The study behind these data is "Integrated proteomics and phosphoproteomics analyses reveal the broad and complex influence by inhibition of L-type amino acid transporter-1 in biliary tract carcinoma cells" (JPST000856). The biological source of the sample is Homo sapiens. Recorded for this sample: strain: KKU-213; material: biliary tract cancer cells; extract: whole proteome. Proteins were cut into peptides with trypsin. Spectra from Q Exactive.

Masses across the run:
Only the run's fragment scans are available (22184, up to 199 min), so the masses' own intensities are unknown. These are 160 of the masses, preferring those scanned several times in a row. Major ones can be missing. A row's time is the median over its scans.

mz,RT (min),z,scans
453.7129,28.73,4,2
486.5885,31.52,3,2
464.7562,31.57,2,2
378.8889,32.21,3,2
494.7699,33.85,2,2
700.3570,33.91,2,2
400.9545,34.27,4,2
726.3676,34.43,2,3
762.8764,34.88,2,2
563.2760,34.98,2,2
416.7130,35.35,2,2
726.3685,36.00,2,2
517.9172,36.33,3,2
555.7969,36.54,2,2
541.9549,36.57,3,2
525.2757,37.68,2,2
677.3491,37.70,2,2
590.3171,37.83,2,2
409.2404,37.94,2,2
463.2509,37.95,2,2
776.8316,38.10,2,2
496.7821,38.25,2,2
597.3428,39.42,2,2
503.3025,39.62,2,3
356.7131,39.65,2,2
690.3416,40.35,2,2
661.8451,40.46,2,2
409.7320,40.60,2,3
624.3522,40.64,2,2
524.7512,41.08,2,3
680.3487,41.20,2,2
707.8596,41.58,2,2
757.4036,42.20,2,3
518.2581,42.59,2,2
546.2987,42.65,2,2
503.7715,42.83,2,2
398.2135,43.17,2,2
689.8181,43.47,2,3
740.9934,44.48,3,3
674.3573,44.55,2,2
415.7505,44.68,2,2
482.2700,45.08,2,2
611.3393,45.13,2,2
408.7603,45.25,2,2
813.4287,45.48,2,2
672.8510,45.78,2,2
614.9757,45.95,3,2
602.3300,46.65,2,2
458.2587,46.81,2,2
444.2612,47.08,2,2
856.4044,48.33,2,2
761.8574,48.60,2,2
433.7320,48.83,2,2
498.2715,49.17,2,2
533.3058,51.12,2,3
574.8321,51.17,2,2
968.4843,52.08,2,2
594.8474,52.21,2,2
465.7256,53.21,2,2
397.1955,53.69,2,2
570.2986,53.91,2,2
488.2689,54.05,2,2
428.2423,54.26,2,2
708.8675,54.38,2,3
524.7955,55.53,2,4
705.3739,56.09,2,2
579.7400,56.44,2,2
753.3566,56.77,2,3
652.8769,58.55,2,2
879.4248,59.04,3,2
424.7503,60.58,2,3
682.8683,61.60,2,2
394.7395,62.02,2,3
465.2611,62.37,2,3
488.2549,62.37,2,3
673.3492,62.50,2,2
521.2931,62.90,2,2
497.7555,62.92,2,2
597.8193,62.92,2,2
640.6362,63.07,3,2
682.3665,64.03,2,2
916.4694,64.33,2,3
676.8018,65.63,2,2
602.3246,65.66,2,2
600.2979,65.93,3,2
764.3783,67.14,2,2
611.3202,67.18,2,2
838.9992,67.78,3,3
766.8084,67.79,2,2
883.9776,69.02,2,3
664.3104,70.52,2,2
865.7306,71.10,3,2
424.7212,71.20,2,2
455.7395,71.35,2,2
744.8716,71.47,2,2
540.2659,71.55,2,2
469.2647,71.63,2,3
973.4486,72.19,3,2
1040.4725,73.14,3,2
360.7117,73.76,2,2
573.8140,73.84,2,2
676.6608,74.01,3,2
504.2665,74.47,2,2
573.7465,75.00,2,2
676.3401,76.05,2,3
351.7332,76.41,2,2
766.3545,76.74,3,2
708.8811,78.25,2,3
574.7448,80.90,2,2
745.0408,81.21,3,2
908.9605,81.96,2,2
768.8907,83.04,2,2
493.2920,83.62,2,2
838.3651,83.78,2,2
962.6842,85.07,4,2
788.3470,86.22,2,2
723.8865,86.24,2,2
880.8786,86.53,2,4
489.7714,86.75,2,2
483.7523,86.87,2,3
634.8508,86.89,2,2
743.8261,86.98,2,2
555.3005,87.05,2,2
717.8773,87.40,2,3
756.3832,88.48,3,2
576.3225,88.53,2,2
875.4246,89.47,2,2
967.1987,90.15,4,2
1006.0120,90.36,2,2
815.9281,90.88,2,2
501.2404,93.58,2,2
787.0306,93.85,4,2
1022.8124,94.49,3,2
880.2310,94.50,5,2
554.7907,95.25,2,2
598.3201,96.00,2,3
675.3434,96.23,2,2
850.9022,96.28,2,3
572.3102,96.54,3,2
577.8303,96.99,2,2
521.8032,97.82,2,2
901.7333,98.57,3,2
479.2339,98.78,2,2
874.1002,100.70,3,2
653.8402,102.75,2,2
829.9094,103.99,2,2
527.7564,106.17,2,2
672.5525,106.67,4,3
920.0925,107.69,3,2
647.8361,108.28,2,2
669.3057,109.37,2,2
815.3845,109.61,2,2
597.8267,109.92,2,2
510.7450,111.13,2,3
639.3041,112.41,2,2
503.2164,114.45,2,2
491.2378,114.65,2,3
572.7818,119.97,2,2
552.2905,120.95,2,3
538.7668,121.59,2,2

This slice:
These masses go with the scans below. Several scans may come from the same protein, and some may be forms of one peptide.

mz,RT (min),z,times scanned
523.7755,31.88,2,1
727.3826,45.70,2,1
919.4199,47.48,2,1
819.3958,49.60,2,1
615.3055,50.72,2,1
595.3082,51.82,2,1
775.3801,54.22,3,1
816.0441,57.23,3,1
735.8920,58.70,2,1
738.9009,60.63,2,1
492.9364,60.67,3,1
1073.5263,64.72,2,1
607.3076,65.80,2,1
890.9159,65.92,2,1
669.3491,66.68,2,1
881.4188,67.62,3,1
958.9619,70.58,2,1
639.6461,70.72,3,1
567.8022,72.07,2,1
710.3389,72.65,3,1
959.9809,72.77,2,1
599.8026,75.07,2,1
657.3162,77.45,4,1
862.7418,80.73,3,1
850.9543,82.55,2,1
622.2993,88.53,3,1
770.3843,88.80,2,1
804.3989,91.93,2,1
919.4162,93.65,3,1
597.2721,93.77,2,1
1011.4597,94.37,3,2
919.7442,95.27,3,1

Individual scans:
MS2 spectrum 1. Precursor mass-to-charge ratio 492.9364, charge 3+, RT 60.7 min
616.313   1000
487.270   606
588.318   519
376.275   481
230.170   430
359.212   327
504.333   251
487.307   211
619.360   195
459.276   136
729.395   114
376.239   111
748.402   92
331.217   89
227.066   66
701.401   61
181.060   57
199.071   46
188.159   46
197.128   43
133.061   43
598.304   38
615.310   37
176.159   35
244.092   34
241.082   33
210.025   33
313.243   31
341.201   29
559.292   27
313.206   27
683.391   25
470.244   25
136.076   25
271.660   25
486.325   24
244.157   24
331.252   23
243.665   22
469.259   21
Proposed peptide: [+229.1629]-EQEIEDQK[+229.1629] (prob. 99%)
Fragment assignments:
616.313   1000 (b3)
487.270   606 (b2)
588.318   519 (a3)
376.275   481 (y1)
230.170   430 (tag ion)
359.212   327 (b1)
504.333   251 (y2)
487.307   211 (y2-NH3)
619.360   195 (y3)
459.276   136 (a2)
729.395   114 (b4)
376.239   111 (?)
748.402   92 (y4)
331.217   89 (a1)
227.066   66 (?)
701.401   61 (a4)
181.060   57 (?)
199.071   46 (?)
188.159   46 (?)
197.128   43 (?)
133.061   43 (?)
598.304   38 (b3-H2O)
615.310   37 (?)
176.159   35 (?)
244.092   34 (DQ internal)
241.082   33 (?)
210.025   33 (?)
313.243   31 (?)
341.201   29 (?)
559.292   27 (?)
313.206   27 (?)
683.391   25 (?)
470.244   25 (b2-NH3)
136.076   25 (?)
271.660   25 (?)
486.325   24 (y2-H2O)
244.157   24 (y2-NH3^2+)
331.252   23 (?)
243.665   22 (?)
469.259   21 (b2-H2O)

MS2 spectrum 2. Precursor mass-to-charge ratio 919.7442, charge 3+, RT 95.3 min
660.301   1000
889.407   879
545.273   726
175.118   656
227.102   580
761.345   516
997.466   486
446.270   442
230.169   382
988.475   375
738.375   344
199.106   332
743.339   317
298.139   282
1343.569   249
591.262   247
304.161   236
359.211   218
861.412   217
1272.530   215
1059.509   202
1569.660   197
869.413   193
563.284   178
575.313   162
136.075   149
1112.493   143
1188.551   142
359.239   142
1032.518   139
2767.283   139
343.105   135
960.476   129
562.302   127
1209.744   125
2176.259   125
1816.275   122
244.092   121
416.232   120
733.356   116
Proposed peptide: [+229.1629]-EGEN[+0.9840]TQVAEPEAC[+57.0215]DQMYESLAR (prob. 99%)
Fragment assignments:
660.301   1000 (b4)
889.407   879 (b6)
545.273   726 (b3)
175.118   656 (y1)
227.102   580 (EP internal)
761.345   516 (b5)
997.466   486 (y8)
446.270   442 (y4)
230.169   382 (tag ion)
988.475   375 (b7)
738.375   344 (y6)
199.106   332 (EP-CO internal)
743.339   317 (b5-H2O)
298.139   282 (AEP internal)
1343.569   249 (y11)
591.262   247 (?)
304.161   236 (?)
359.211   218 (b1)
861.412   217 (a6)
1272.530   215 (y10)
1059.509   202 (b8)
1569.660   197 (y13)
869.413   193 (y7)
563.284   178 (?)
575.313   162 (y5)
136.075   149 (imm(Y))
1112.493   143 (y9)
1188.551   142 (b9)
359.239   142 (y3)
1032.518   139 (?)
2767.283   139 (?)
343.105   135 (?)
960.476   129 (a7)
562.302   127 (?)
1209.744   125 (?)
2176.259   125 (?)
1816.275   122 (?)
244.092   121 (DQ internal)
416.232   120 (b2)
733.356   116 (a5)

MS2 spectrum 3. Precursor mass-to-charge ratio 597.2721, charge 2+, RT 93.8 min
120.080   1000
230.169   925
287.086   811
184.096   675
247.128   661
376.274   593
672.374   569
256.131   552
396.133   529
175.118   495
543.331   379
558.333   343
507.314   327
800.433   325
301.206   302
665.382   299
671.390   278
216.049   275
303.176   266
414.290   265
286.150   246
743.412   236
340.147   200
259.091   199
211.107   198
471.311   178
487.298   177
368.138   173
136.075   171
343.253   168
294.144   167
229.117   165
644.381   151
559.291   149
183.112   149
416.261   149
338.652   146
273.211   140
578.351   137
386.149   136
Proposed peptide: not identified

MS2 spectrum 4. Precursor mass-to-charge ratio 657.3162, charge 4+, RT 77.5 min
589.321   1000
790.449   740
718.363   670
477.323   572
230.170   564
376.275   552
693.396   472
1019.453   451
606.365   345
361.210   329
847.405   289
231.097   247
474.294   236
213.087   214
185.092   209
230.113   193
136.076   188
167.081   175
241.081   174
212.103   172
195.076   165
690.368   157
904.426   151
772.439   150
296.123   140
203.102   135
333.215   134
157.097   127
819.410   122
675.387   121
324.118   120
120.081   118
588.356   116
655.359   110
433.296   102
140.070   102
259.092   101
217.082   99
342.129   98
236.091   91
Proposed peptide: [+229.1629]-MLDEEGDTQTEETQPSETK[+229.1629] (prob. 99%)
Fragment assignments:
589.321   1000 (b3)
790.449   740 (y5)
718.363   670 (b4)
477.323   572 (y2)
230.170   564 (tag ion)
376.275   552 (y1)
693.396   472 (y4)
1019.453   451 (b7)
606.365   345 (y3)
361.210   329 (b1)
847.405   289 (b5)
231.097   247 (TE internal)
474.294   236 (b2)
213.087   214 (TE-H2O internal)
185.092   209 (PS internal)
230.113   193 (TQ internal)
136.076   188 (?)
167.081   175 (PS-H2O internal)
241.081   174 (EE-H2O internal)
212.103   172 (TQ-H2O internal)
195.076   165 (?)
690.368   157 (a4)
904.426   151 (b6)
772.439   150 (y5-H2O)
296.123   140 (?)
203.102   135 (TE-CO internal)
333.215   134 (a1)
157.097   127 (PS-CO internal)
819.410   122 (a5)
675.387   121 (y4-H2O)
324.118   120 (?)
120.081   118 (?)
588.356   116 (y3-H2O)
655.359   110 (?)
433.296   102 (?)
140.070   102 (?)
259.092   101 (EE internal)
217.082   99 (DT internal)
342.129   98 (?)
236.091   91 (?)

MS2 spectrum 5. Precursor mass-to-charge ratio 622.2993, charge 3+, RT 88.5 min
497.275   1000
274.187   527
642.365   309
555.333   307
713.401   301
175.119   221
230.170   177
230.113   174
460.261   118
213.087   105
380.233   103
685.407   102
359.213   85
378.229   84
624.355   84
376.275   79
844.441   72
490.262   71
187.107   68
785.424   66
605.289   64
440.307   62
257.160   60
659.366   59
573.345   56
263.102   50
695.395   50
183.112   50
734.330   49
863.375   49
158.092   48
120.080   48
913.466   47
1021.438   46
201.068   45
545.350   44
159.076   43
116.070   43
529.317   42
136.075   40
Proposed peptide: [+229.1629]-PLDSAMSAEEDTDVR (prob. 99%)
Fragment assignments:
497.275   1000 (?)
274.187   527 (y2)
642.365   309 (b4)
555.333   307 (b3)
713.401   301 (b5)
175.119   221 (y1)
230.170   177 (tag ion)
230.113   174 (?)
460.261   118 (?)
213.087   105 (?)
380.233   103 (?)
685.407   102 (a5)
359.213   85 (?)
378.229   84 (?)
624.355   84 (b4-H2O)
376.275   79 (?)
844.441   72 (b6)
490.262   71 (y4)
187.107   68 (?)
785.424   66 (?)
605.289   64 (y5)
440.307   62 (b2)
257.160   60 (y2-NH3)
659.366   59 (?)
573.345   56 (?)
263.102   50 (?)
695.395   50 (b5-H2O)
183.112   50 (?)
734.330   49 (y6)
863.375   49 (y7)
158.092   48 (y1-NH3)
120.080   48 (?)
913.466   47 (b7-H2O)
1021.438   46 (y9)
201.068   45 (?)
545.350   44 (?)
159.076   43 (SA internal)
116.070   43 (?)
529.317   42 (?)
136.075   40 (?)

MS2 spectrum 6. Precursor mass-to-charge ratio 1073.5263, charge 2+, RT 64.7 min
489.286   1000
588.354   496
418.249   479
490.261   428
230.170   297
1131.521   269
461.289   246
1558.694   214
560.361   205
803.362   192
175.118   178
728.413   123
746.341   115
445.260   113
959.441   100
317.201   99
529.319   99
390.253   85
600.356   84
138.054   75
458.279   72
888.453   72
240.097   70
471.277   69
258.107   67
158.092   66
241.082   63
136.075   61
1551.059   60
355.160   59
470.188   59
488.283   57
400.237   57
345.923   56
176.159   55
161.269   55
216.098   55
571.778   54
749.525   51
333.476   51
Proposed peptide: [+229.1629]-STAVPSAGDTAPEQDSVER (prob. 90%)
Fragment assignments:
489.286   1000 (b3)
588.354   496 (b4)
418.249   479 (b2)
490.261   428 (y4)
230.170   297 (tag ion)
1131.521   269 (y10)
461.289   246 (a3)
1558.694   214 (y15)
560.361   205 (a4)
803.362   192 (?)
175.118   178 (y1)
728.413   123 (?)
746.341   115 (?)
445.260   113 (?)
959.441   100 (y8)
317.201   99 (b1)
529.319   99 (?)
390.253   85 (a2)
600.356   84 (?)
138.054   75 (?)
458.279   72 (?)
888.453   72 (?)
240.097   70 (EQ-H2O internal)
471.277   69 (b3-H2O)
258.107   67 (EQ internal)
158.092   66 (y1-NH3)
241.082   63 (?)
136.075   61 (?)
1551.059   60 (?)
355.160   59 (PEQ internal)
470.188   59 (PEQD internal)
488.283   57 (?)
400.237   57 (b2-H2O)
345.923   56 (?)
176.159   55 (?)
161.269   55 (?)
216.098   55 (SAG internal)
571.778   54 (?)
749.525   51 (?)
333.476   51 (?)

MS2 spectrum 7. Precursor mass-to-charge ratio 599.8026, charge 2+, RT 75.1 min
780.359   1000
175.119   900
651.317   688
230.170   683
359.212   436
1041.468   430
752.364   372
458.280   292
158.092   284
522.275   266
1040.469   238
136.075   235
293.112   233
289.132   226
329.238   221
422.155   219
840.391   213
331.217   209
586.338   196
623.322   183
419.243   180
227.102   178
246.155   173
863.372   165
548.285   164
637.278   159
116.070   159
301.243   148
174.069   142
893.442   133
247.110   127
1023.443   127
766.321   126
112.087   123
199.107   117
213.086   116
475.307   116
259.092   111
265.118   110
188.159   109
Proposed peptide: [+229.1629]-EYEEIMR (prob. 99%)
Fragment assignments:
780.359   1000 (b4)
175.119   900 (y1)
651.317   688 (b3)
230.170   683 (tag ion)
359.212   436 (b1)
1041.468   430 (?)
752.364   372 (a4)
458.280   292 (?)
158.092   284 (y1-NH3)
522.275   266 (b2)
1040.469   238 (?)
136.075   235 (imm(Y))
293.112   233 (YE internal)
289.132   226 (y2-NH3)
329.238   221 (?)
422.155   219 (YEE internal)
840.391   213 (y6)
331.217   209 (a1)
586.338   196 (?)
623.322   183 (a3)
419.243   180 (y3)
227.102   178 (?)
246.155   173 (?)
863.372   165 (?)
548.285   164 (y4)
637.278   159 (?)
116.070   159 (?)
301.243   148 (?)
174.069   142 (?)
893.442   133 (b5)
247.110   127 (?)
1023.443   127 (?)
766.321   126 (?)
112.087   123 (imm(R-NH3))
199.107   117 (?)
213.086   116 (?)
475.307   116 (?)
259.092   111 (EE internal)
265.118   110 (YE-CO internal)
188.159   109 (?)

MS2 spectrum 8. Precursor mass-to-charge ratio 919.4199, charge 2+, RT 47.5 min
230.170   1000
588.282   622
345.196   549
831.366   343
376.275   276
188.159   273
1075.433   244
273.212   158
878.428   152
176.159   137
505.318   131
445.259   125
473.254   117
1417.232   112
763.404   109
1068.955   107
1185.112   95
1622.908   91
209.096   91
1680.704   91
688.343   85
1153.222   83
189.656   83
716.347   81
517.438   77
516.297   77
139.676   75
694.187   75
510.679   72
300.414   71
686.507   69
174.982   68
Proposed peptide: [+229.1629]-DQDQDEDEEEK[+229.1629] (prob. 99%)
Fragment assignments:
230.170   1000 (tag ion)
588.282   622 (b3)
345.196   549 (b1)
831.366   343 (b5)
376.275   276 (y1)
188.159   273 (?)
1075.433   244 (b7)
273.212   158 (?)
878.428   152 (y5)
176.159   137 (?)
505.318   131 (y2)
445.259   125 (a2)
473.254   117 (b2)
1417.232   112 (?)
763.404   109 (y4)
1068.955   107 (?)
1185.112   95 (?)
1622.908   91 (?)
209.096   91 (?)
1680.704   91 (?)
688.343   85 (?)
1153.222   83 (?)
189.656   83 (?)
716.347   81 (?)
517.438   77 (?)
516.297   77 (?)
139.676   75 (?)
694.187   75 (?)
510.679   72 (?)
300.414   71 (?)
686.507   69 (?)
174.982   68 (?)

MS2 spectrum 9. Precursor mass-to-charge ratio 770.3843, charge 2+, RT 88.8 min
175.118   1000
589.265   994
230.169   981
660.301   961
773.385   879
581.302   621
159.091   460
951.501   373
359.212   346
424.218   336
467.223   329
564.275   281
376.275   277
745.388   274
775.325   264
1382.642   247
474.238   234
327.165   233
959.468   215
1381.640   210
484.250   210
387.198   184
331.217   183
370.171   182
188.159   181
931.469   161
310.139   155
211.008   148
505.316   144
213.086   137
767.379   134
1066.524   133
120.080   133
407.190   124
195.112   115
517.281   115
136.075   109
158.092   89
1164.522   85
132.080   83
Proposed peptide: [+229.1629]-EDDALWPPPDR (prob. 99%)
Fragment assignments:
175.118   1000 (y1)
589.265   994 (b3)
230.169   981 (tag ion)
660.301   961 (b4)
773.385   879 (b5)
581.302   621 (y5)
159.091   460 (imm(W))
951.501   373 (y8)
359.212   346 (b1)
424.218   336 (?)
467.223   329 (y4-NH3)
564.275   281 (y5-NH3)
376.275   277 (?)
745.388   274 (a5)
775.325   264 (?)
1382.642   247 (?)
474.238   234 (b2)
327.165   233 (?)
959.468   215 (b6)
1381.640   210 (?)
484.250   210 (y4)
387.198   184 (y3)
331.217   183 (a1)
370.171   182 (y3-NH3)
188.159   181 (?)
931.469   161 (a6)
310.139   155 (PPD internal)
211.008   148 (?)
505.316   144 (?)
213.086   137 (PD internal)
767.379   134 (y6)
1066.524   133 (y9)
120.080   133 (?)
407.190   124 (PPPD internal)
195.112   115 (PP internal)
517.281   115 (?)
136.075   109 (?)
158.092   89 (y1-NH3)
1164.522   85 (y10-NH3)
132.080   83 (?)

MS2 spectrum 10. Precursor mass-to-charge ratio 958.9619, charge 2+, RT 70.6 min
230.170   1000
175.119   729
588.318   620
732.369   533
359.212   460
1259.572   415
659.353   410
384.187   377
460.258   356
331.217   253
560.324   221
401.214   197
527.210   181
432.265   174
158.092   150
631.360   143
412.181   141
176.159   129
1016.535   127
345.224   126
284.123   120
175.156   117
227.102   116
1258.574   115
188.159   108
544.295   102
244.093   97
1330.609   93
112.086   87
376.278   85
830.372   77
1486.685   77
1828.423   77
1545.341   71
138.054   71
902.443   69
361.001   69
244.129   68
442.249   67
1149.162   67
Proposed peptide: [+229.1629]-ETQAPGEQDSMLPER (prob. 99%)
Fragment assignments:
230.170   1000 (tag ion)
175.119   729 (y1)
588.318   620 (b3)
732.369   533 (y6)
359.212   460 (b1)
1259.572   415 (?)
659.353   410 (b4)
384.187   377 (y3-NH3)
460.258   356 (b2)
331.217   253 (a1)
560.324   221 (a3)
401.214   197 (y3)
527.210   181 (PGEQD internal)
432.265   174 (a2)
158.092   150 (y1-NH3)
631.360   143 (a4)
412.181   141 (PGEQ internal)
176.159   129 (?)
1016.535   127 (?)
345.224   126 (?)
284.123   120 (PGE internal)
175.156   117 (?)
227.102   116 (PE internal)
1258.574   115 (y11)
188.159   108 (?)
544.295   102 (?)
244.093   97 (QD internal)
1330.609   93 (?)
112.086   87 (imm(R-NH3))
376.278   85 (?)
830.372   77 (y7-NH3)
1486.685   77 (?)
1828.423   77 (?)
1545.341   71 (?)
138.054   71 (?)
902.443   69 (?)
361.001   69 (?)
244.129   68 (?)
442.249   67 (b2-H2O)
1149.162   67 (?)

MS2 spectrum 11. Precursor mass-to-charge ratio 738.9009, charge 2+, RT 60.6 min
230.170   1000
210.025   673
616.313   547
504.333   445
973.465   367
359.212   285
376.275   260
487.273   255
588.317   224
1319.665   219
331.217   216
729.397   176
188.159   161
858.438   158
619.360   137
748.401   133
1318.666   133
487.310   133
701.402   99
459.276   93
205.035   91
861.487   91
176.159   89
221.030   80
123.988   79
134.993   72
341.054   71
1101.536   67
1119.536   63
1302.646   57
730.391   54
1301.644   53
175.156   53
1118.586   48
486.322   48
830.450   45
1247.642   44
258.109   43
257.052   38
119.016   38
Same neutral mass as scan 1, in a different charge state and at about the same time. Shared peaks include scan 1's b1, b2, b3, b4, y1, y2, y3 and y4.
Proposed peptide: [+229.1629]-EQEIEDQK[+229.1629] (prob. 99%)
Fragment assignments:
230.170   1000 (tag ion)
210.025   673 (?)
616.313   547 (b3)
504.333   445 (y2)
973.465   367 (b6)
359.212   285 (b1)
376.275   260 (y1)
487.273   255 (b2)
588.317   224 (a3)
1319.665   219 (?)
331.217   216 (a1)
729.397   176 (b4)
188.159   161 (?)
858.438   158 (b5)
619.360   137 (y3)
748.401   133 (y4)
1318.666   133 (?)
487.310   133 (y2-NH3)
701.402   99 (a4)
459.276   93 (a2)
205.035   91 (?)
861.487   91 (y5)
176.159   89 (?)
221.030   80 (?)
123.988   79 (?)
134.993   72 (?)
341.054   71 (?)
1101.536   67 (?)
1119.536   63 (?)
1302.646   57 (?)
730.391   54 (precursor-NH3^2+)
1301.644   53 (?)
175.156   53 (?)
1118.586   48 (y7)
486.322   48 (y2-H2O)
830.450   45 (a5)
1247.642   44 (?)
258.109   43 (QE internal)
257.052   38 (?)
119.016   38 (?)

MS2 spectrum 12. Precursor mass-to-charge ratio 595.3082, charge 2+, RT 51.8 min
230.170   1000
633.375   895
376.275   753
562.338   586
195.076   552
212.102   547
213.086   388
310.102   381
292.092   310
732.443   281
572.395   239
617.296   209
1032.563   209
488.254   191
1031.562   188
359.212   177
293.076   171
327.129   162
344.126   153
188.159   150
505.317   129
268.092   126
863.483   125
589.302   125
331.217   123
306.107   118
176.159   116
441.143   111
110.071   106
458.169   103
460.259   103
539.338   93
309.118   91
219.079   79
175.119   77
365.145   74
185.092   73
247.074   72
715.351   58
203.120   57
Proposed peptide: NPDMVAGEK[+229.1629] (prob. 99%)
Fragment assignments:
230.170   1000 (tag ion)
633.375   895 (y4)
376.275   753 (y1)
562.338   586 (y3)
195.076   552 (b2-NH3)
212.102   547 (b2)
213.086   388 (PD internal)
310.102   381 (b3-NH3)
292.092   310 (?)
732.443   281 (y5)
572.395   239 (?)
617.296   209 (?)
1032.563   209 (?)
488.254   191 (?)
1031.562   188 (?)
359.212   177 (?)
293.076   171 (?)
327.129   162 (b3)
344.126   153 (PDM internal)
188.159   150 (?)
505.317   129 (y2)
268.092   126 (?)
863.483   125 (y6)
589.302   125 (?)
331.217   123 (?)
306.107   118 (?)
176.159   116 (?)
441.143   111 (b4-NH3)
110.071   106 (?)
458.169   103 (b4)
460.259   103 (?)
539.338   93 (?)
309.118   91 (b3-H2O)
219.079   79 (DM-CO internal)
175.119   77 (?)
365.145   74 (?)
185.092   73 (PD-CO internal)
247.074   72 (DM internal)
715.351   58 (?)
203.120   57 (?)

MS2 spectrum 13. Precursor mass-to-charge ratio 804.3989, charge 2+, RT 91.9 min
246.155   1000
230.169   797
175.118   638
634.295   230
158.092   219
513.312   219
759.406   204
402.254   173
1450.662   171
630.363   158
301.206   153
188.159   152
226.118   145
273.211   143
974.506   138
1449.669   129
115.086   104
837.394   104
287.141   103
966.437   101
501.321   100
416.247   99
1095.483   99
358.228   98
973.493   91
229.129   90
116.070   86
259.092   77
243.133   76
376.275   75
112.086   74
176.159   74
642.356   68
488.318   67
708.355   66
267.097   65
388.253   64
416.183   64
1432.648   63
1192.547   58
Proposed peptide: [+229.1629]-WYEEEEPQLR (prob. 99%)
Fragment assignments:
246.155   1000 (?)
230.169   797 (tag ion)
175.118   638 (y1)
634.295   230 (?)
158.092   219 (y1-NH3)
513.312   219 (y4)
759.406   204 (?)
402.254   173 (?)
1450.662   171 (?)
630.363   158 (?)
301.206   153 (?)
188.159   152 (?)
226.118   145 (?)
273.211   143 (?)
974.506   138 (?)
1449.669   129 (?)
115.086   104 (?)
837.394   104 (b4)
287.141   103 (?)
966.437   101 (b5)
501.321   100 (?)
416.247   99 (b1)
1095.483   99 (b6)
358.228   98 (?)
973.493   91 (?)
229.129   90 (?)
116.070   86 (?)
259.092   77 (?)
243.133   76 (?)
376.275   75 (?)
112.086   74 (imm(R-NH3))
176.159   74 (?)
642.356   68 (y5)
488.318   67 (?)
708.355   66 (b3)
267.097   65 (?)
388.253   64 (a1)
416.183   64 (?)
1432.648   63 (?)
1192.547   58 (?)

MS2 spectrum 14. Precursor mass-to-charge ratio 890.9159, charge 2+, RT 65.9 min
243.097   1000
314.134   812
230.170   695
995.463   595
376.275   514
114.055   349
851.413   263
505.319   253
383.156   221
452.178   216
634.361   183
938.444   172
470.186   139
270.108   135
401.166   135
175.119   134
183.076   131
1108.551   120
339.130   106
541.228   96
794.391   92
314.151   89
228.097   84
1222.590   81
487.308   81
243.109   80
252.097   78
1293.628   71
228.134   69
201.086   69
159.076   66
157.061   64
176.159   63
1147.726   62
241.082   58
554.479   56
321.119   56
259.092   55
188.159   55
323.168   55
Proposed peptide: [+42.0106]-AEASSANLGSGC[+57.0215]EEK[+229.1629] (prob. 99%)
Fragment assignments:
243.097   1000 (b2)
314.134   812 (b3)
230.170   695 (tag ion)
995.463   595 (y7)
376.275   514 (y1)
114.055   349 (b1)
851.413   263 (y5)
505.319   253 (y2)
383.156   221 (b4-H2O)
452.178   216 (?)
634.361   183 (y3)
938.444   172 (y6)
470.186   139 (b5-H2O)
270.108   135 (?)
401.166   135 (b4)
175.119   134 (?)
183.076   131 (EA-H2O internal)
1108.551   120 (y8)
339.130   106 (?)
541.228   96 (b6-H2O)
794.391   92 (y4)
314.151   89 (?)
228.097   84 (?)
1222.590   81 (y9)
487.308   81 (y2-H2O)
243.109   80 (?)
252.097   78 (?)
1293.628   71 (y10)
228.134   69 (NL internal)
201.086   69 (EA internal)
159.076   66 (AS internal)
157.061   64 (?)
176.159   63 (?)
1147.726   62 (?)
241.082   58 (EE-H2O internal)
554.479   56 (?)
321.119   56 (?)
259.092   55 (EE internal)
188.159   55 (?)
323.168   55 (?)

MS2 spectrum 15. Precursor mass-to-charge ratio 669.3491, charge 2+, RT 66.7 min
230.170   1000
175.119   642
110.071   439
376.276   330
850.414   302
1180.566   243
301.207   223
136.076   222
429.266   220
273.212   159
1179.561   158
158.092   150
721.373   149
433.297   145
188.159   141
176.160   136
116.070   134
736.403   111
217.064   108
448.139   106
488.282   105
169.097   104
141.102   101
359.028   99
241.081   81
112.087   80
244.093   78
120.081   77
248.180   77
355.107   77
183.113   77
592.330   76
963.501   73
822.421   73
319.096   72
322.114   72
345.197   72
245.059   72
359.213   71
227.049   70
Proposed peptide: [+229.1629]-AQYEEIAQ[+0.9840]R (prob. 98%)
Fragment assignments:
230.170   1000 (tag ion)
175.119   642 (y1)
110.071   439 (?)
376.276   330 (?)
850.414   302 (b5)
1180.566   243 (?)
301.207   223 (b1)
136.076   222 (imm(Y))
429.266   220 (b2)
273.212   159 (a1)
1179.561   158 (?)
158.092   150 (y1-NH3)
721.373   149 (b4)
433.297   145 (?)
188.159   141 (?)
176.160   136 (?)
116.070   134 (?)
736.403   111 (?)
217.064   108 (?)
448.139   106 (?)
488.282   105 (y4)
169.097   104 (?)
141.102   101 (?)
359.028   99 (?)
241.081   81 (?)
112.087   80 (imm(R-NH3))
244.093   78 (?)
120.081   77 (?)
248.180   77 (?)
355.107   77 (?)
183.113   77 (?)
592.330   76 (b3)
963.501   73 (b6)
822.421   73 (a5)
319.096   72 (?)
322.114   72 (?)
345.197   72 (?)
245.059   72 (?)
359.213   71 (?)
227.049   70 (?)

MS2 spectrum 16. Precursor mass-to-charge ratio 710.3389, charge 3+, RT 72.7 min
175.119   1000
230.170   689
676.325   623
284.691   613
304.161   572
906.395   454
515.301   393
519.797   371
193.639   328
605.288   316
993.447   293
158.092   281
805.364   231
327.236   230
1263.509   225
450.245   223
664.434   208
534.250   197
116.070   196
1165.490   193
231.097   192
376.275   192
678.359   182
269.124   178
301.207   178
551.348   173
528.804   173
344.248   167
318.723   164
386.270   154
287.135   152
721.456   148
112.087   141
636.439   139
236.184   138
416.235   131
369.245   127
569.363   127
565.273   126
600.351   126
Proposed peptide: [+229.1629]-RLS[+79.9663]LGQGDSTEAATEER (prob. 99%)
Fragment assignments:
175.119   1000 (y1)
230.170   689 (tag ion)
676.325   623 (y6)
284.691   613 (b3-H3PO4^2+)
304.161   572 (y2)
906.395   454 (?)
515.301   393 (?)
519.797   371 (b8-H3PO4^2+)
193.639   328 (b1^2+)
605.288   316 (y5)
993.447   293 (y9)
158.092   281 (y1-NH3)
805.364   231 (y7)
327.236   230 (?)
1263.509   225 (?)
450.245   223 (?)
664.434   208 (?)
534.250   197 (y4)
116.070   196 (?)
1165.490   193 (y11)
231.097   192 (TE internal)
376.275   192 (?)
678.359   182 (b11-H3PO4^2+)
269.124   178 (?)
301.207   178 (?)
551.348   173 (?)
528.804   173 (?)
344.248   167 (?)
318.723   164 (?)
386.270   154 (b1)
287.135   152 (y2-NH3)
721.456   148 (?)
112.087   141 (imm(R-NH3))
636.439   139 (?)
236.184   138 (?)
416.235   131 (?)
369.245   127 (?)
569.363   127 (?)
565.273   126 (?)
600.351   126 (?)
Probably co-isolated: [+229.1629]-AVDPEDDFQR (2+), giving y3 450.245, b3 515.301, y4 565.273, y7 906.395

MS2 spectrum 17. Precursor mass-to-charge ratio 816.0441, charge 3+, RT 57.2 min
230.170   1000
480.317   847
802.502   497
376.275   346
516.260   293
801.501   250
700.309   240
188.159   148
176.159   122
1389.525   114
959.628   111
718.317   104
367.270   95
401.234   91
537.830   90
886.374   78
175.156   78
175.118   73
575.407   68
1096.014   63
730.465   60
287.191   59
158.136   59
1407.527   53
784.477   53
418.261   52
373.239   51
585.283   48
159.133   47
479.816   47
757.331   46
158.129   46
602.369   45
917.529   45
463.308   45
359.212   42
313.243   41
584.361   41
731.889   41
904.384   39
Proposed peptide: [+229.1629]-GNDS[+79.9663]DGEGESDDPEK[+229.1629]K[+229.1629] (prob. 90%) or [+229.1629]-GNDSDGEGES[+79.9663]DDPEK[+229.1629]K[+229.1629] (prob. 5%)
The peaks do not settle the modification site.
Fragment assignments (top candidate):
230.170   1000 (tag ion)
480.317   847 (y4^2+)
802.502   497 (?)
376.275   346 (y1)
516.260   293 (b3)
801.501   250 (?)
700.309   240 (b5-H3PO4)
188.159   148 (?)
176.159   122 (?)
1389.525   114 (b12-H3PO4)
959.628   111 (y4)
718.317   104 (?)
367.270   95 (y2^2+)
401.234   91 (b2)
537.830   90 (y5^2+)
886.374   78 (b7-H3PO4)
175.156   78 (?)
175.118   73 (?)
575.407   68 (?)
1096.014   63 (?)
730.465   60 (?)
287.191   59 (b1)
158.136   59 (?)
1407.527   53 (?)
784.477   53 (?)
418.261   52 (?)
373.239   51 (a2)
585.283   48 (b4-H3PO4)
159.133   47 (?)
479.816   47 (?)
757.331   46 (b6-H3PO4)
158.129   46 (?)
602.369   45 (?)
917.529   45 (?)
463.308   45 (?)
359.212   42 (?)
313.243   41 (?)
584.361   41 (PEK[+229.1629] internal)
731.889   41 (y9^2+)
904.384   39 (?)

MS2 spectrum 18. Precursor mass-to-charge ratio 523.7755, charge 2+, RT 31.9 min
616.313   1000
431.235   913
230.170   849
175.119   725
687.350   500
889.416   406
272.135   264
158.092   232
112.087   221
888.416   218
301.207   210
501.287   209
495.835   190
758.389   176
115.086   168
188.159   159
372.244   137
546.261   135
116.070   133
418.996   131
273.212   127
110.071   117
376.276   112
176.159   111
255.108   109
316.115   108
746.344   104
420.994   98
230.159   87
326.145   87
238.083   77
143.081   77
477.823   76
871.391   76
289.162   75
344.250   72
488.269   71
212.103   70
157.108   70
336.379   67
Proposed peptide: [+229.1629]-AAEDAANR (prob. 99%)
Fragment assignments:
616.313   1000 (b4)
431.235   913 (y4)
230.170   849 (tag ion)
175.119   725 (y1)
687.350   500 (b5)
889.416   406 (?)
272.135   264 (y2-NH3)
158.092   232 (y1-NH3)
112.087   221 (imm(R-NH3))
888.416   218 (?)
301.207   210 (b1)
501.287   209 (b3)
495.835   190 (?)
758.389   176 (b6)
115.086   168 (AA-CO internal)
188.159   159 (?)
372.244   137 (b2)
546.261   135 (y5)
116.070   133 (?)
418.996   131 (?)
273.212   127 (a1)
110.071   117 (?)
376.276   112 (?)
176.159   111 (?)
255.108   109 (?)
316.115   108 (AED internal)
746.344   104 (y7)
420.994   98 (?)
230.159   87 (?)
326.145   87 (?)
238.083   77 (?)
143.081   77 (AA internal)
477.823   76 (?)
871.391   76 (?)
289.162   75 (y2)
344.250   72 (a2)
488.269   71 (?)
212.103   70 (?)
157.108   70 (y1-H2O)
336.379   67 (?)

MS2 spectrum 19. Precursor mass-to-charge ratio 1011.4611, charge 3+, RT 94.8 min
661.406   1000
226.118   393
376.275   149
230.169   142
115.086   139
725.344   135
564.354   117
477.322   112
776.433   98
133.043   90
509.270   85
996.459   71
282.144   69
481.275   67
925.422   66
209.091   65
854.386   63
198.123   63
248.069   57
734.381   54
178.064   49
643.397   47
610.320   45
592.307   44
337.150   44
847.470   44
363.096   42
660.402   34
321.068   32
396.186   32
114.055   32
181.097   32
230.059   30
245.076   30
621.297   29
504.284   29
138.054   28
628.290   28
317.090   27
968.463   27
Proposed peptide: [+42.0106]-AEPQPPSGGLTDEAALSC[+57.0215]C[+57.0215]SDADPSTK[+229.1629] (prob. 90%)
Fragment assignments:
661.406   1000 (y4)
226.118   393 (PQ internal)
376.275   149 (y1)
230.169   142 (tag ion)
115.086   139 (?)
725.344   135 (?)
564.354   117 (y3)
477.322   112 (y2)
776.433   98 (y5)
133.043   90 (imm(C(cam)))
509.270   85 (PPSGGL internal)
996.459   71 (?)
282.144   69 (PPS internal)
481.275   67 (?)
925.422   66 (?)
209.091   65 (?)
854.386   63 (?)
198.123   63 (PQ-CO internal)
248.069   57 (SC[+57.0215] internal)
734.381   54 (?)
178.064   49 (?)
643.397   47 (y4-H2O)
610.320   45 (?)
592.307   44 (?)
337.150   44 (?)
847.470   44 (y6)
363.096   42 (C[+57.0215]SD internal)
660.402   34 (?)
321.068   32 (C[+57.0215]C[+57.0215] internal)
396.186   32 (PPSGG internal)
114.055   32 (b1)
181.097   32 (?)
230.059   30 (SC[+57.0215]-H2O internal)
245.076   30 (DE internal)
621.297   29 (?)
504.284   29 (?)
138.054   28 (?)
628.290   28 (?)
317.090   27 (?)
968.463   27 (?)

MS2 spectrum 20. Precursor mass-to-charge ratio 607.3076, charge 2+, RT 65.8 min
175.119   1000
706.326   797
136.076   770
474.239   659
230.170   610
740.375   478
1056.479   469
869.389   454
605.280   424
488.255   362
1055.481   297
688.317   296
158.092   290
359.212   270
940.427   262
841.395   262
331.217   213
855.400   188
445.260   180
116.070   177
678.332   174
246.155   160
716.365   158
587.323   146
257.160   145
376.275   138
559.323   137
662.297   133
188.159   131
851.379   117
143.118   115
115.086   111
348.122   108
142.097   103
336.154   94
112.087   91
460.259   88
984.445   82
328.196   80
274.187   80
Proposed peptide: [+229.1629]-EDMTYAVR (prob. 99%)
Fragment assignments:
175.119   1000 (y1)
706.326   797 (b4)
136.076   770 (imm(Y))
474.239   659 (b2)
230.170   610 (tag ion)
740.375   478 (y6)
1056.479   469 (?)
869.389   454 (b5)
605.280   424 (b3)
488.255   362 (?)
1055.481   297 (?)
688.317   296 (b4-H2O)
158.092   290 (y1-NH3)
359.212   270 (b1)
940.427   262 (b6)
841.395   262 (a5)
331.217   213 (a1)
855.400   188 (y7)
445.260   180 (?)
116.070   177 (?)
678.332   174 (a4)
246.155   160 (?)
716.365   158 (?)
587.323   146 (?)
257.160   145 (y2-NH3)
376.275   138 (?)
559.323   137 (?)
662.297   133 (?)
188.159   131 (?)
851.379   117 (b5-H2O)
143.118   115 (?)
115.086   111 (?)
348.122   108 (DMT internal)
142.097   103 (?)
336.154   94 (TYA internal)
112.087   91 (imm(R-NH3))
460.259   88 (?)
984.445   82 (?)
328.196   80 (y3-NH3)
274.187   80 (y2)

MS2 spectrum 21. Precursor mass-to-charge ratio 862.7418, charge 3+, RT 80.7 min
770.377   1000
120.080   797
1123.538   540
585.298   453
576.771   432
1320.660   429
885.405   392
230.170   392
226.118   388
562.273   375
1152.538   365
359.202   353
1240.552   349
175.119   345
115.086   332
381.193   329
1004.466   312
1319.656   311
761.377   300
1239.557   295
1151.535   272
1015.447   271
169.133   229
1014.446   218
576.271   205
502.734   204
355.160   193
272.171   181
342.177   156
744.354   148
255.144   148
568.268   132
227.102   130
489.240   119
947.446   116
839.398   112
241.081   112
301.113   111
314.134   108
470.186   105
Proposed peptide: [+229.1629]-RMEDEGGFPVPQEN[+0.9840]GQPESPR (prob. 98%)
Fragment assignments:
770.377   1000 (y7)
120.080   797 (imm(F))
1123.538   540 (a8)
585.298   453 (y5)
576.771   432 (?)
1320.660   429 (?)
885.405   392 (y8)
230.170   392 (tag ion)
226.118   388 (PQ internal)
562.273   375 (?)
1152.538   365 (b8 iso1)
359.202   353 (y3)
1240.552   349 (y11 iso1)
175.119   345 (y1)
115.086   332 (?)
381.193   329 (b4^2+)
1004.466   312 (b7)
1319.656   311 (?)
761.377   300 (b4)
1239.557   295 (y11)
1151.535   272 (b8)
1015.447   271 (y9 iso1)
169.133   229 (?)
1014.446   218 (y9)
576.271   205 (b8^2+)
502.734   204 (b7^2+)
355.160   193 (PQE internal)
272.171   181 (y2)
342.177   156 (y3-NH3)
744.354   148 (b4-NH3)
255.144   148 (y2-NH3)
568.268   132 (y5-NH3)
227.102   130 (PE internal)
489.240   119 (?)
947.446   116 (b6)
839.398   112 (?)
241.081   112 (?)
301.113   111 (N[+0.9840]GQ internal)
314.134   108 (PES internal)
470.186   105 (PQEN[+0.9840] internal)

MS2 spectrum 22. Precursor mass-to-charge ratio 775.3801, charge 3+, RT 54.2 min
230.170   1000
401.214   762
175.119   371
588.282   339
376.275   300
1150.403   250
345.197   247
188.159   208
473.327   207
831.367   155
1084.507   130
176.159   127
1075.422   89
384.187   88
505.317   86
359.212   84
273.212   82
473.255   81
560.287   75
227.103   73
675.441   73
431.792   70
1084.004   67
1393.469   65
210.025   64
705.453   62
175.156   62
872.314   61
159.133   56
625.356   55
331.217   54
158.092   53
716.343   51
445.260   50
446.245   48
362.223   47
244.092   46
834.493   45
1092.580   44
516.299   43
Relative to scan 8, the neutral mass is about 486.29 Da heavier. Shared peaks include that scan's b1, b2, b3, b5, y1 and y2.
Proposed peptide: [+229.1629]-DQDQDEDEEEK[+229.1629]EK[+229.1629] (prob. 99%)
Fragment assignments:
230.170   1000 (tag ion)
401.214   762 (?)
175.119   371 (?)
588.282   339 (b3)
376.275   300 (y1)
1150.403   250 (?)
345.197   247 (b1)
188.159   208 (?)
473.327   207 (?)
831.367   155 (b5)
1084.507   130 (?)
176.159   127 (?)
1075.422   89 (?)
384.187   88 (?)
505.317   86 (y2)
359.212   84 (?)
273.212   82 (?)
473.255   81 (b2)
560.287   75 (a3)
227.103   73 (?)
675.441   73 (?)
431.792   70 (y3^2+)
1084.004   67 (?)
1393.469   65 (?)
210.025   64 (?)
705.453   62 (?)
175.156   62 (?)
872.314   61 (?)
159.133   56 (?)
625.356   55 (y6^2+)
331.217   54 (?)
158.092   53 (?)
716.343   51 (b4)
445.260   50 (a2)
446.245   48 (?)
362.223   47 (?)
244.092   46 (?)
834.493   45 (?)
1092.580   44 (?)
516.299   43 (?)

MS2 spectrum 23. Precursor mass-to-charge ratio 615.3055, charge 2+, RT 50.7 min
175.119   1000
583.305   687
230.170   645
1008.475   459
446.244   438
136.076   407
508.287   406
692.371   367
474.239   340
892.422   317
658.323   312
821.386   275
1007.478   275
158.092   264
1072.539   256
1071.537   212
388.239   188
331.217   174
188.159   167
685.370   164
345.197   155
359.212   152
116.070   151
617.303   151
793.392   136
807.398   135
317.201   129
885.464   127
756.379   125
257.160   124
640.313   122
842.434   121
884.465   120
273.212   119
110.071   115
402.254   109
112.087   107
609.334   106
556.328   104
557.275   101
Compared with scan 20, the neutral mass is about 16.00 Da heavier. Shared peaks include scan 20's b1, b2 and y1.
Proposed peptide: [+229.1629]-EDM[+15.9949]TYAVR (prob. 99%)
Fragment assignments:
175.119   1000 (y1)
583.305   687 (precursor-CH4SO^2+)
230.170   645 (tag ion)
1008.475   459 (?)
446.244   438 (a2)
136.076   407 (imm(Y))
508.287   406 (y4)
692.371   367 (y6-CH4SO)
474.239   340 (b2)
892.422   317 (b6-CH4SO)
658.323   312 (b4-CH4SO)
821.386   275 (b5-CH4SO)
1007.478   275 (?)
158.092   264 (y1-NH3)
1072.539   256 (?)
1071.537   212 (?)
388.239   188 (?)
331.217   174 (a1)
188.159   167 (?)
685.370   164 (?)
345.197   155 (?)
359.212   152 (b1)
116.070   151 (?)
617.303   151 (?)
793.392   136 (?)
807.398   135 (y7-CH4SO)
317.201   129 (?)
885.464   127 (?)
756.379   125 (?)
257.160   124 (y2-NH3)
640.313   122 (?)
842.434   121 (?)
884.465   120 (?)
273.212   119 (?)
110.071   115 (?)
402.254   109 (?)
112.087   107 (imm(R-NH3))
609.334   106 (y5)
556.328   104 (?)
557.275   101 (b3-CH4SO)

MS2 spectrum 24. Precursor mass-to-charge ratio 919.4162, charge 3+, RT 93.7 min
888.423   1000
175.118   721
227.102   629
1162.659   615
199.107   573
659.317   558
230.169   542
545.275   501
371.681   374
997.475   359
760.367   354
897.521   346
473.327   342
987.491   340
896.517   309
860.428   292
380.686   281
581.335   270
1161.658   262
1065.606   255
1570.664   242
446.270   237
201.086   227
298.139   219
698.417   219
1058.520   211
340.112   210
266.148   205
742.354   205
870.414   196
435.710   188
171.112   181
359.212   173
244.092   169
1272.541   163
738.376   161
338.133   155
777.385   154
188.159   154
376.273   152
Relative to scan 2, the neutral mass is about 0.98 Da lighter. Shared peaks include that scan's b1, b3, y1, y4, y6, y8 and y10. Moved by the same mass: that scan's b4 to 659.317, b5 to 760.367, b6 to 888.423, b7 to 987.491, b8 to 1058.520.
Proposed peptide: [+229.1629]-EGENTQVAEPEAC[+57.0215]DQMYESLAR (prob. 99%)
Fragment assignments:
888.423   1000 (b6)
175.118   721 (y1)
227.102   629 (EP internal)
1162.659   615 (?)
199.107   573 (EP-CO internal)
659.317   558 (b4)
230.169   542 (tag ion)
545.275   501 (b3)
371.681   374 (?)
997.475   359 (y8)
760.367   354 (b5)
897.521   346 (?)
473.327   342 (?)
987.491   340 (b7)
896.517   309 (?)
860.428   292 (a6)
380.686   281 (?)
581.335   270 (?)
1161.658   262 (?)
1065.606   255 (?)
1570.664   242 (?)
446.270   237 (y4)
201.086   227 (AE internal)
298.139   219 (AEP internal)
698.417   219 (?)
1058.520   211 (b8)
340.112   210 (?)
266.148   205 (?)
742.354   205 (b5-H2O)
870.414   196 (b6-H2O)
435.710   188 (?)
171.112   181 (VA internal)
359.212   173 (b1)
244.092   169 (EN internal)
1272.541   163 (y10)
738.376   161 (y6)
338.133   155 (?)
777.385   154 (?)
188.159   154 (?)
376.273   152 (?)

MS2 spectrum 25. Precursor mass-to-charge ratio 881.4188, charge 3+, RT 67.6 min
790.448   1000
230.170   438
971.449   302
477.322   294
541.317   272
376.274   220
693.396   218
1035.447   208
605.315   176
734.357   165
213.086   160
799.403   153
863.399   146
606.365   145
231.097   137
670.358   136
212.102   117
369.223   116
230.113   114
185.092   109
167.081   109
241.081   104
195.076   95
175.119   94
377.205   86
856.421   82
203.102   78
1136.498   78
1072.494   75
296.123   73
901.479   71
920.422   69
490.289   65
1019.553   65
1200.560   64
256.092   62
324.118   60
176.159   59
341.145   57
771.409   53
Against scan 4, this peptide measures about 16.00 Da heavier. The peaks in common include scan 4's y1, y2, y3, y4 and y5. Shifted by that mass: that scan's b1 to 377.205, b2 to 490.289, b3 to 605.315, b4 to 734.357, b5 to 863.399.
Proposed peptide: [+229.1629]-M[+15.9949]LDEEGDTQTEETQPSETK[+229.1629] (prob. 99%)
Fragment assignments:
790.448   1000 (y5)
230.170   438 (tag ion)
971.449   302 (b7-CH4SO)
477.322   294 (y2)
541.317   272 (b3-CH4SO)
376.274   220 (y1)
693.396   218 (y4)
1035.447   208 (b7)
605.315   176 (b3)
734.357   165 (b4)
213.086   160 (TE-H2O internal)
799.403   153 (b5-CH4SO)
863.399   146 (b5)
606.365   145 (y3)
231.097   137 (TE internal)
670.358   136 (b4-CH4SO)
212.102   117 (TQ-H2O internal)
369.223   116 (?)
230.113   114 (TQ internal)
185.092   109 (PS internal)
167.081   109 (PS-H2O internal)
241.081   104 (?)
195.076   95 (?)
175.119   94 (?)
377.205   86 (b1)
856.421   82 (b6-CH4SO)
203.102   78 (TE-CO internal)
1136.498   78 (b8)
1072.494   75 (b8-CH4SO)
296.123   73 (?)
901.479   71 (y6-NH3)
920.422   69 (b6)
490.289   65 (b2)
1019.553   65 (y7)
1200.560   64 (b9-CH4SO)
256.092   62 (?)
324.118   60 (?)
176.159   59 (?)
341.145   57 (?)
771.409   53 (?)

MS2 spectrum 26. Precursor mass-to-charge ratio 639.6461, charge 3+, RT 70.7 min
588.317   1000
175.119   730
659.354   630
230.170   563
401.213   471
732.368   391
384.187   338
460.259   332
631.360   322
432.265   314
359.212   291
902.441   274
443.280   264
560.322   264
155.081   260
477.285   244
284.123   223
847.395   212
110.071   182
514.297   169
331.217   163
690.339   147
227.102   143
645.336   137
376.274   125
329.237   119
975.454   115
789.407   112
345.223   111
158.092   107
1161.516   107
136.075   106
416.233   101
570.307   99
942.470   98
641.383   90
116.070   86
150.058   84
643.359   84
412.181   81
Same neutral mass as scan 10, in a different charge state and at about the same time. The peaks in common include that scan's b1, b2, b3, b4, y1, y3 and y6.
Proposed peptide: [+229.1629]-ETQAPGEQDSMLPER (prob. 99%)
Fragment assignments:
588.317   1000 (b3)
175.119   730 (y1)
659.354   630 (b4)
230.170   563 (tag ion)
401.213   471 (y3)
732.368   391 (y6)
384.187   338 (y3-NH3)
460.259   332 (b2)
631.360   322 (a4)
432.265   314 (a2)
359.212   291 (b1)
902.441   274 (?)
443.280   264 (?)
560.322   264 (a3)
155.081   260 (PG internal)
477.285   244 (?)
284.123   223 (PGE internal)
847.395   212 (y7)
110.071   182 (?)
514.297   169 (y4)
331.217   163 (a1)
690.339   147 (?)
227.102   143 (PE internal)
645.336   137 (y5)
376.274   125 (?)
329.237   119 (?)
975.454   115 (y8)
789.407   112 (?)
345.223   111 (?)
158.092   107 (y1-NH3)
1161.516   107 (y10)
136.075   106 (?)
416.233   101 (?)
570.307   99 (b3-H2O)
942.470   98 (b7)
641.383   90 (?)
116.070   86 (?)
150.058   84 (?)
643.359   84 (?)
412.181   81 (PGEQ internal)

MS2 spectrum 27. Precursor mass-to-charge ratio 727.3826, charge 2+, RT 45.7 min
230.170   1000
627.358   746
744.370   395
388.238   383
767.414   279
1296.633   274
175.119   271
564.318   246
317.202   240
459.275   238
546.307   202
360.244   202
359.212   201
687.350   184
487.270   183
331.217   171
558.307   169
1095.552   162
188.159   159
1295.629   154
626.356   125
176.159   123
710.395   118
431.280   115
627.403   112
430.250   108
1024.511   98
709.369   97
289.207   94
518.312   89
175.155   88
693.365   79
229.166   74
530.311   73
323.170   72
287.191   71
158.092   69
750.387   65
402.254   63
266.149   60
Proposed peptide: [+229.1629]-EAGAEGPPAGAAAR (prob. 99%)
Fragment assignments:
230.170   1000 (tag ion)
627.358   746 (?)
744.370   395 (b6)
388.238   383 (?)
767.414   279 (y9)
1296.633   274 (?)
175.119   271 (y1)
564.318   246 (?)
317.202   240 (?)
459.275   238 (a3)
546.307   202 (?)
360.244   202 (?)
359.212   201 (b1)
687.350   184 (b5)
487.270   183 (b3)
331.217   171 (a1)
558.307   169 (b4)
1095.552   162 (y13)
188.159   159 (?)
1295.629   154 (?)
626.356   125 (?)
176.159   123 (?)
710.395   118 (y8)
431.280   115 (?)
627.403   112 (?)
430.250   108 (b2)
1024.511   98 (y12)
709.369   97 (?)
289.207   94 (?)
518.312   89 (?)
175.155   88 (?)
693.365   79 (y8-NH3)
229.166   74 (?)
530.311   73 (a4)
323.170   72 (GPPA internal)
287.191   71 (?)
158.092   69 (y1-NH3)
750.387   65 (y9-NH3)
402.254   63 (a2)
266.149   60 (PPA internal)

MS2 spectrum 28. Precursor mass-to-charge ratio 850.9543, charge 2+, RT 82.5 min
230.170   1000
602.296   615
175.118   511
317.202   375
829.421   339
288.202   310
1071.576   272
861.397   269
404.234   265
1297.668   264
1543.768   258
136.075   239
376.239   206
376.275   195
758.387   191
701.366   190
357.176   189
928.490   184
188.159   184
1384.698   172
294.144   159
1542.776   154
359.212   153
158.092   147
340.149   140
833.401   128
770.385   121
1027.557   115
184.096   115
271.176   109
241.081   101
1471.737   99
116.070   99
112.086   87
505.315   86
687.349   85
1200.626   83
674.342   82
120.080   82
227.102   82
Proposed peptide: [+229.1629]-SSPEGAAVVQEELR (prob. 99%)
Fragment assignments:
230.170   1000 (tag ion)
602.296   615 (?)
175.118   511 (y1)
317.202   375 (b1)
829.421   339 (b7)
288.202   310 (y2)
1071.576   272 (y10)
861.397   269 (?)
404.234   265 (b2)
1297.668   264 (y12)
1543.768   258 (?)
136.075   239 (?)
376.239   206 (a2)
376.275   195 (?)
758.387   191 (b6)
701.366   190 (?)
357.176   189 (VQE internal)
928.490   184 (b8)
188.159   184 (?)
1384.698   172 (y13)
294.144   159 (?)
1542.776   154 (?)
359.212   153 (?)
158.092   147 (y1-NH3)
340.149   140 (?)
833.401   128 (?)
770.385   121 (?)
1027.557   115 (b9)
184.096   115 (?)
271.176   109 (y2-NH3)
241.081   101 (?)
1471.737   99 (?)
116.070   99 (?)
112.086   87 (imm(R-NH3))
505.315   86 (?)
687.349   85 (b5)
1200.626   83 (y11)
674.342   82 (y5)
120.080   82 (?)
227.102   82 (PE internal)

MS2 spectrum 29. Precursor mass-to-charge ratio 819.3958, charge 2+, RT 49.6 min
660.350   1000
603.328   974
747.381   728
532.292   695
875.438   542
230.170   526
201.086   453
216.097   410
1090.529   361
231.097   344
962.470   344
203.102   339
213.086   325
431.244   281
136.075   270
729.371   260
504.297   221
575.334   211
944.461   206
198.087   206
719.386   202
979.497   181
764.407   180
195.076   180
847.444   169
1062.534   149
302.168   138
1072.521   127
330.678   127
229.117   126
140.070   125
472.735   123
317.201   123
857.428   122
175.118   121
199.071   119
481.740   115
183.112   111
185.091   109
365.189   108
Proposed peptide: [+229.1629]-SNTAGSQSQVETEA (prob. 99%)
Fragment assignments:
660.350   1000 (b5)
603.328   974 (b4)
747.381   728 (b6)
532.292   695 (b3)
875.438   542 (b7)
230.170   526 (tag ion)
201.086   453 (y2-H2O)
216.097   410 (NT internal)
1090.529   361 (b9)
231.097   344 (ET internal)
962.470   344 (b8)
203.102   339 (ET-CO internal)
213.086   325 (ET-H2O internal)
431.244   281 (b2)
136.075   270 (?)
729.371   260 (b6-H2O)
504.297   221 (a3)
575.334   211 (a4)
944.461   206 (b8-H2O)
198.087   206 (NT-H2O internal)
719.386   202 (a6)
979.497   181 (?)
764.407   180 (?)
195.076   180 (?)
847.444   169 (a7)
1062.534   149 (a9)
302.168   138 (?)
1072.521   127 (b9-H2O)
330.678   127 (?)
229.117   126 (VE internal)
140.070   125 (?)
472.735   123 (?)
317.201   123 (b1)
857.428   122 (b7-H2O)
175.118   121 (?)
199.071   119 (?)
481.740   115 (?)
183.112   111 (?)
185.091   109 (?)
365.189   108 (?)

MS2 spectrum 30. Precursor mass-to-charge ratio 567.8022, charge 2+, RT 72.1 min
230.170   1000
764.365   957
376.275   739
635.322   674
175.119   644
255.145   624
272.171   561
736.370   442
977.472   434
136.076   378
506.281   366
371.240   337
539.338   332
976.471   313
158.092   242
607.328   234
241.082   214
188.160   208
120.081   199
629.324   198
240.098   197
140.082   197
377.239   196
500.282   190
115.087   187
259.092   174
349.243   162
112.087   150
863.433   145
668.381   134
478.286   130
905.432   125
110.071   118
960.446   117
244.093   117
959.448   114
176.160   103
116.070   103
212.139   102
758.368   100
Proposed peptide: [+229.1629]-FEEEVPR (prob. 99%)
Fragment assignments:
230.170   1000 (tag ion)
764.365   957 (b4)
376.275   739 (?)
635.322   674 (b3)
175.119   644 (y1)
255.145   624 (y2-NH3)
272.171   561 (y2)
736.370   442 (a4)
977.472   434 (?)
136.076   378 (?)
506.281   366 (b2)
371.240   337 (y3)
539.338   332 (?)
976.471   313 (?)
158.092   242 (y1-NH3)
607.328   234 (a3)
241.082   214 (EE-H2O internal)
188.160   208 (?)
120.081   199 (imm(F))
629.324   198 (y5)
240.098   197 (?)
140.082   197 (?)
377.239   196 (b1)
500.282   190 (y4)
115.087   187 (?)
259.092   174 (EE internal)
349.243   162 (a1)
112.087   150 (imm(R-NH3))
863.433   145 (b5)
668.381   134 (?)
478.286   130 (a2)
905.432   125 (?)
110.071   118 (?)
960.446   117 (?)
244.093   117 (?)
959.448   114 (?)
176.160   103 (?)
116.070   103 (?)
212.139   102 (?)
758.368   100 (y6)

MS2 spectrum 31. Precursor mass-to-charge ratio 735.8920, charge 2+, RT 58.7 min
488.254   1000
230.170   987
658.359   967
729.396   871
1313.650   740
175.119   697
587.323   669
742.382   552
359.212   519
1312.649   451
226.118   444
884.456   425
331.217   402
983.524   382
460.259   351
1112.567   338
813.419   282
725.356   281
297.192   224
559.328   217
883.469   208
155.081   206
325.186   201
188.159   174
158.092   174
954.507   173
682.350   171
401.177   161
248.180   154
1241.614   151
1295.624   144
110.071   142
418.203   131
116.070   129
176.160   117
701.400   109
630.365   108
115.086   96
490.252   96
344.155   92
Proposed peptide: [+229.1629]-EEVAAPGAVGGER (prob. 99%)
Fragment assignments:
488.254   1000 (b2)
230.170   987 (tag ion)
658.359   967 (b4)
729.396   871 (b5)
1313.650   740 (?)
175.119   697 (y1)
587.323   669 (b3)
742.382   552 (y8)
359.212   519 (b1)
1312.649   451 (?)
226.118   444 (APG internal)
884.456   425 (y10)
331.217   402 (a1)
983.524   382 (y11)
460.259   351 (a2)
1112.567   338 (y12)
813.419   282 (y9)
725.356   281 (y8-NH3)
297.192   224 (?)
559.328   217 (a3)
883.469   208 (b7)
155.081   206 (PG internal)
325.186   201 (PGAV internal)
188.159   174 (?)
158.092   174 (y1-NH3)
954.507   173 (b8)
682.350   171 (?)
401.177   161 (y4-NH3)
248.180   154 (?)
1241.614   151 (?)
1295.624   144 (?)
110.071   142 (?)
418.203   131 (y4)
116.070   129 (?)
176.160   117 (?)
701.400   109 (a5)
630.365   108 (a4)
115.086   96 (?)
490.252   96 (?)
344.155   92 (y3-NH3)

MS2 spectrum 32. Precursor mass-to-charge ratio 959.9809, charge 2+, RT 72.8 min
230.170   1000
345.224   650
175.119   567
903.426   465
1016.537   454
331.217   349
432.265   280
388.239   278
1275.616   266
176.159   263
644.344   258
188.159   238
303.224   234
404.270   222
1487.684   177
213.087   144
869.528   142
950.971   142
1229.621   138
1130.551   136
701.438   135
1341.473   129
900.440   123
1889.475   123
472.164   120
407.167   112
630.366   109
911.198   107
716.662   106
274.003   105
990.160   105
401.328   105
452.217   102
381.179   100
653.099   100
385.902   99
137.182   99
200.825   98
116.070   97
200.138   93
Proposed peptide: [+229.1629]-TTPN[+0.9840]SGDVQVTEDAVR (prob. 98%)
Fragment assignments:
230.170   1000 (tag ion)
345.224   650 (y3)
175.119   567 (y1)
903.426   465 (b7)
1016.537   454 (y9)
331.217   349 (b1)
432.265   280 (b2)
388.239   278 (?)
1275.616   266 (y12)
176.159   263 (?)
644.344   258 (b4)
188.159   238 (?)
303.224   234 (a1)
404.270   222 (a2)
1487.684   177 (y14)
213.087   144 (PN[+0.9840] internal)
869.528   142 (?)
950.971   142 (precursor-H2O^2+)
1229.621   138 (b10)
1130.551   136 (b9)
701.438   135 (?)
1341.473   129 (?)
900.440   123 (y8-NH3)
1889.475   123 (?)
472.164   120 (PN[+0.9840]SGD internal)
407.167   112 (?)
630.366   109 (?)
911.198   107 (?)
716.662   106 (?)
274.003   105 (?)
990.160   105 (?)
401.328   105 (?)
452.217   102 (?)
381.179   100 (?)
653.099   100 (?)
385.902   99 (?)
137.182   99 (?)
200.825   98 (?)
116.070   97 (?)
200.138   93 (?)

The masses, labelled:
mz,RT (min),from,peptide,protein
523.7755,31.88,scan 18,[+229.1629]-AAEDAANR,LAMA3
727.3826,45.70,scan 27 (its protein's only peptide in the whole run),[+229.1629]-EAGAEGPPAGAAAR,EDRF1 (rests on one peptide)
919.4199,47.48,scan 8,[+229.1629]-DQDQDEDEEEK[+229.1629],GTF2F1
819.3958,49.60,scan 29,[+229.1629]-SNTAGSQSQVETEA,FKBP4
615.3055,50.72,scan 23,[+229.1629]-EDM[+15.9949]TYAVR,SRSF1
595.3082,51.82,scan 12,NPDMVAGEK[+229.1629],EIF2S2
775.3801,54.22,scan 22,[+229.1629]-DQDQDEDEEEK[+229.1629]EK[+229.1629],GTF2F1
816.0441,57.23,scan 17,[+229.1629]-GNDS[+79.9663]DGEGESDDPEK[+229.1629]K[+229.1629] (site uncertain),VPS4B
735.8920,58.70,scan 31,[+229.1629]-EEVAAPGAVGGER,FAM83H
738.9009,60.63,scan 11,[+229.1629]-EQEIEDQK[+229.1629],SPTLC1
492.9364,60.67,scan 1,[+229.1629]-EQEIEDQK[+229.1629],SPTLC1
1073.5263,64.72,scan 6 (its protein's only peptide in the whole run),[+229.1629]-STAVPSAGDTAPEQDSVER,CHTF18 (rests on one peptide)
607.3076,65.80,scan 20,[+229.1629]-EDMTYAVR,SRSF1
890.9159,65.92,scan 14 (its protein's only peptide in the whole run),[+42.0106]-AEASSANLGSGC[+57.0215]EEK[+229.1629],PMF1 (rests on one peptide)
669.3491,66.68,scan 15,[+229.1629]-AQYEEIAQ[+0.9840]R,"KRT6A (or a close relative), a contaminant"
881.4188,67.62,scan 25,[+229.1629]-M[+15.9949]LDEEGDTQTEETQPSETK[+229.1629],EIF2S2
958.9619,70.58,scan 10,[+229.1629]-ETQAPGEQDSMLPER,a variant or close relative of RHBDF2
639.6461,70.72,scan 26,[+229.1629]-ETQAPGEQDSMLPER,a variant or close relative of RHBDF2
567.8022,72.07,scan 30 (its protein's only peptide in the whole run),[+229.1629]-FEEEVPR,NDC80 (rests on one peptide)
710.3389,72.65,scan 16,[+229.1629]-RLS[+79.9663]LGQGDSTEAATEER,FAM83H
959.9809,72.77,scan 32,[+229.1629]-TTPN[+0.9840]SGDVQVTEDAVR,GTF2F1
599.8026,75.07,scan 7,[+229.1629]-EYEEIMR,UBTF
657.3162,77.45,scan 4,[+229.1629]-MLDEEGDTQTEETQPSETK[+229.1629],EIF2S2
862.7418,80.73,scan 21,[+229.1629]-RMEDEGGFPVPQEN[+0.9840]GQPESPR,FAM83H
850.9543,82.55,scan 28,[+229.1629]-SSPEGAAVVQEELR,SYNE3
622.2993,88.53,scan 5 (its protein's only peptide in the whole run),[+229.1629]-PLDSAMSAEEDTDVR,MPHOSPH8 (rests on one peptide)
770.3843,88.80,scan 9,[+229.1629]-EDDALWPPPDR,MAGOHB (or a close relative)
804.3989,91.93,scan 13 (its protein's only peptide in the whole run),[+229.1629]-WYEEEEPQLR,NME6 (rests on one peptide)
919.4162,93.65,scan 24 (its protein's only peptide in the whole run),[+229.1629]-EGENTQVAEPEAC[+57.0215]DQMYESLAR,UQCC2 (rests on one peptide)
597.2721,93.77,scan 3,not assigned,-
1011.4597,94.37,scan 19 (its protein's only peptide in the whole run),[+42.0106]-AEPQPPSGGLTDEAALSC[+57.0215]C[+57.0215]SDADPSTK[+229.1629],GLO1 (rests on one peptide)
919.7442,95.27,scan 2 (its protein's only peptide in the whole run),[+229.1629]-EGEN[+0.9840]TQVAEPEAC[+57.0215]DQMYESLAR,UQCC2 (rests on one peptide)

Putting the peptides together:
- Scans 4, 12 and 25: 2 peptides of Eukaryotic translation initiation factor 2 subunit 2 (EIF2S2, P20042). These scans cover residues 24-42 and 191-199 of its 333 residues.
- Scans 8, 22 and 32: 3 peptides of General transcription factor IIF subunit 1 (GTF2F1, P35269). These scans cover residues 184-196 and 445-460 of its 517 residues.
- Scans 16, 21 and 31: 3 peptides of Protein FAM83H (FAM83H, Q6ZRV2). These scans cover residues 771-783 and 980-1017 of its 1179 residues.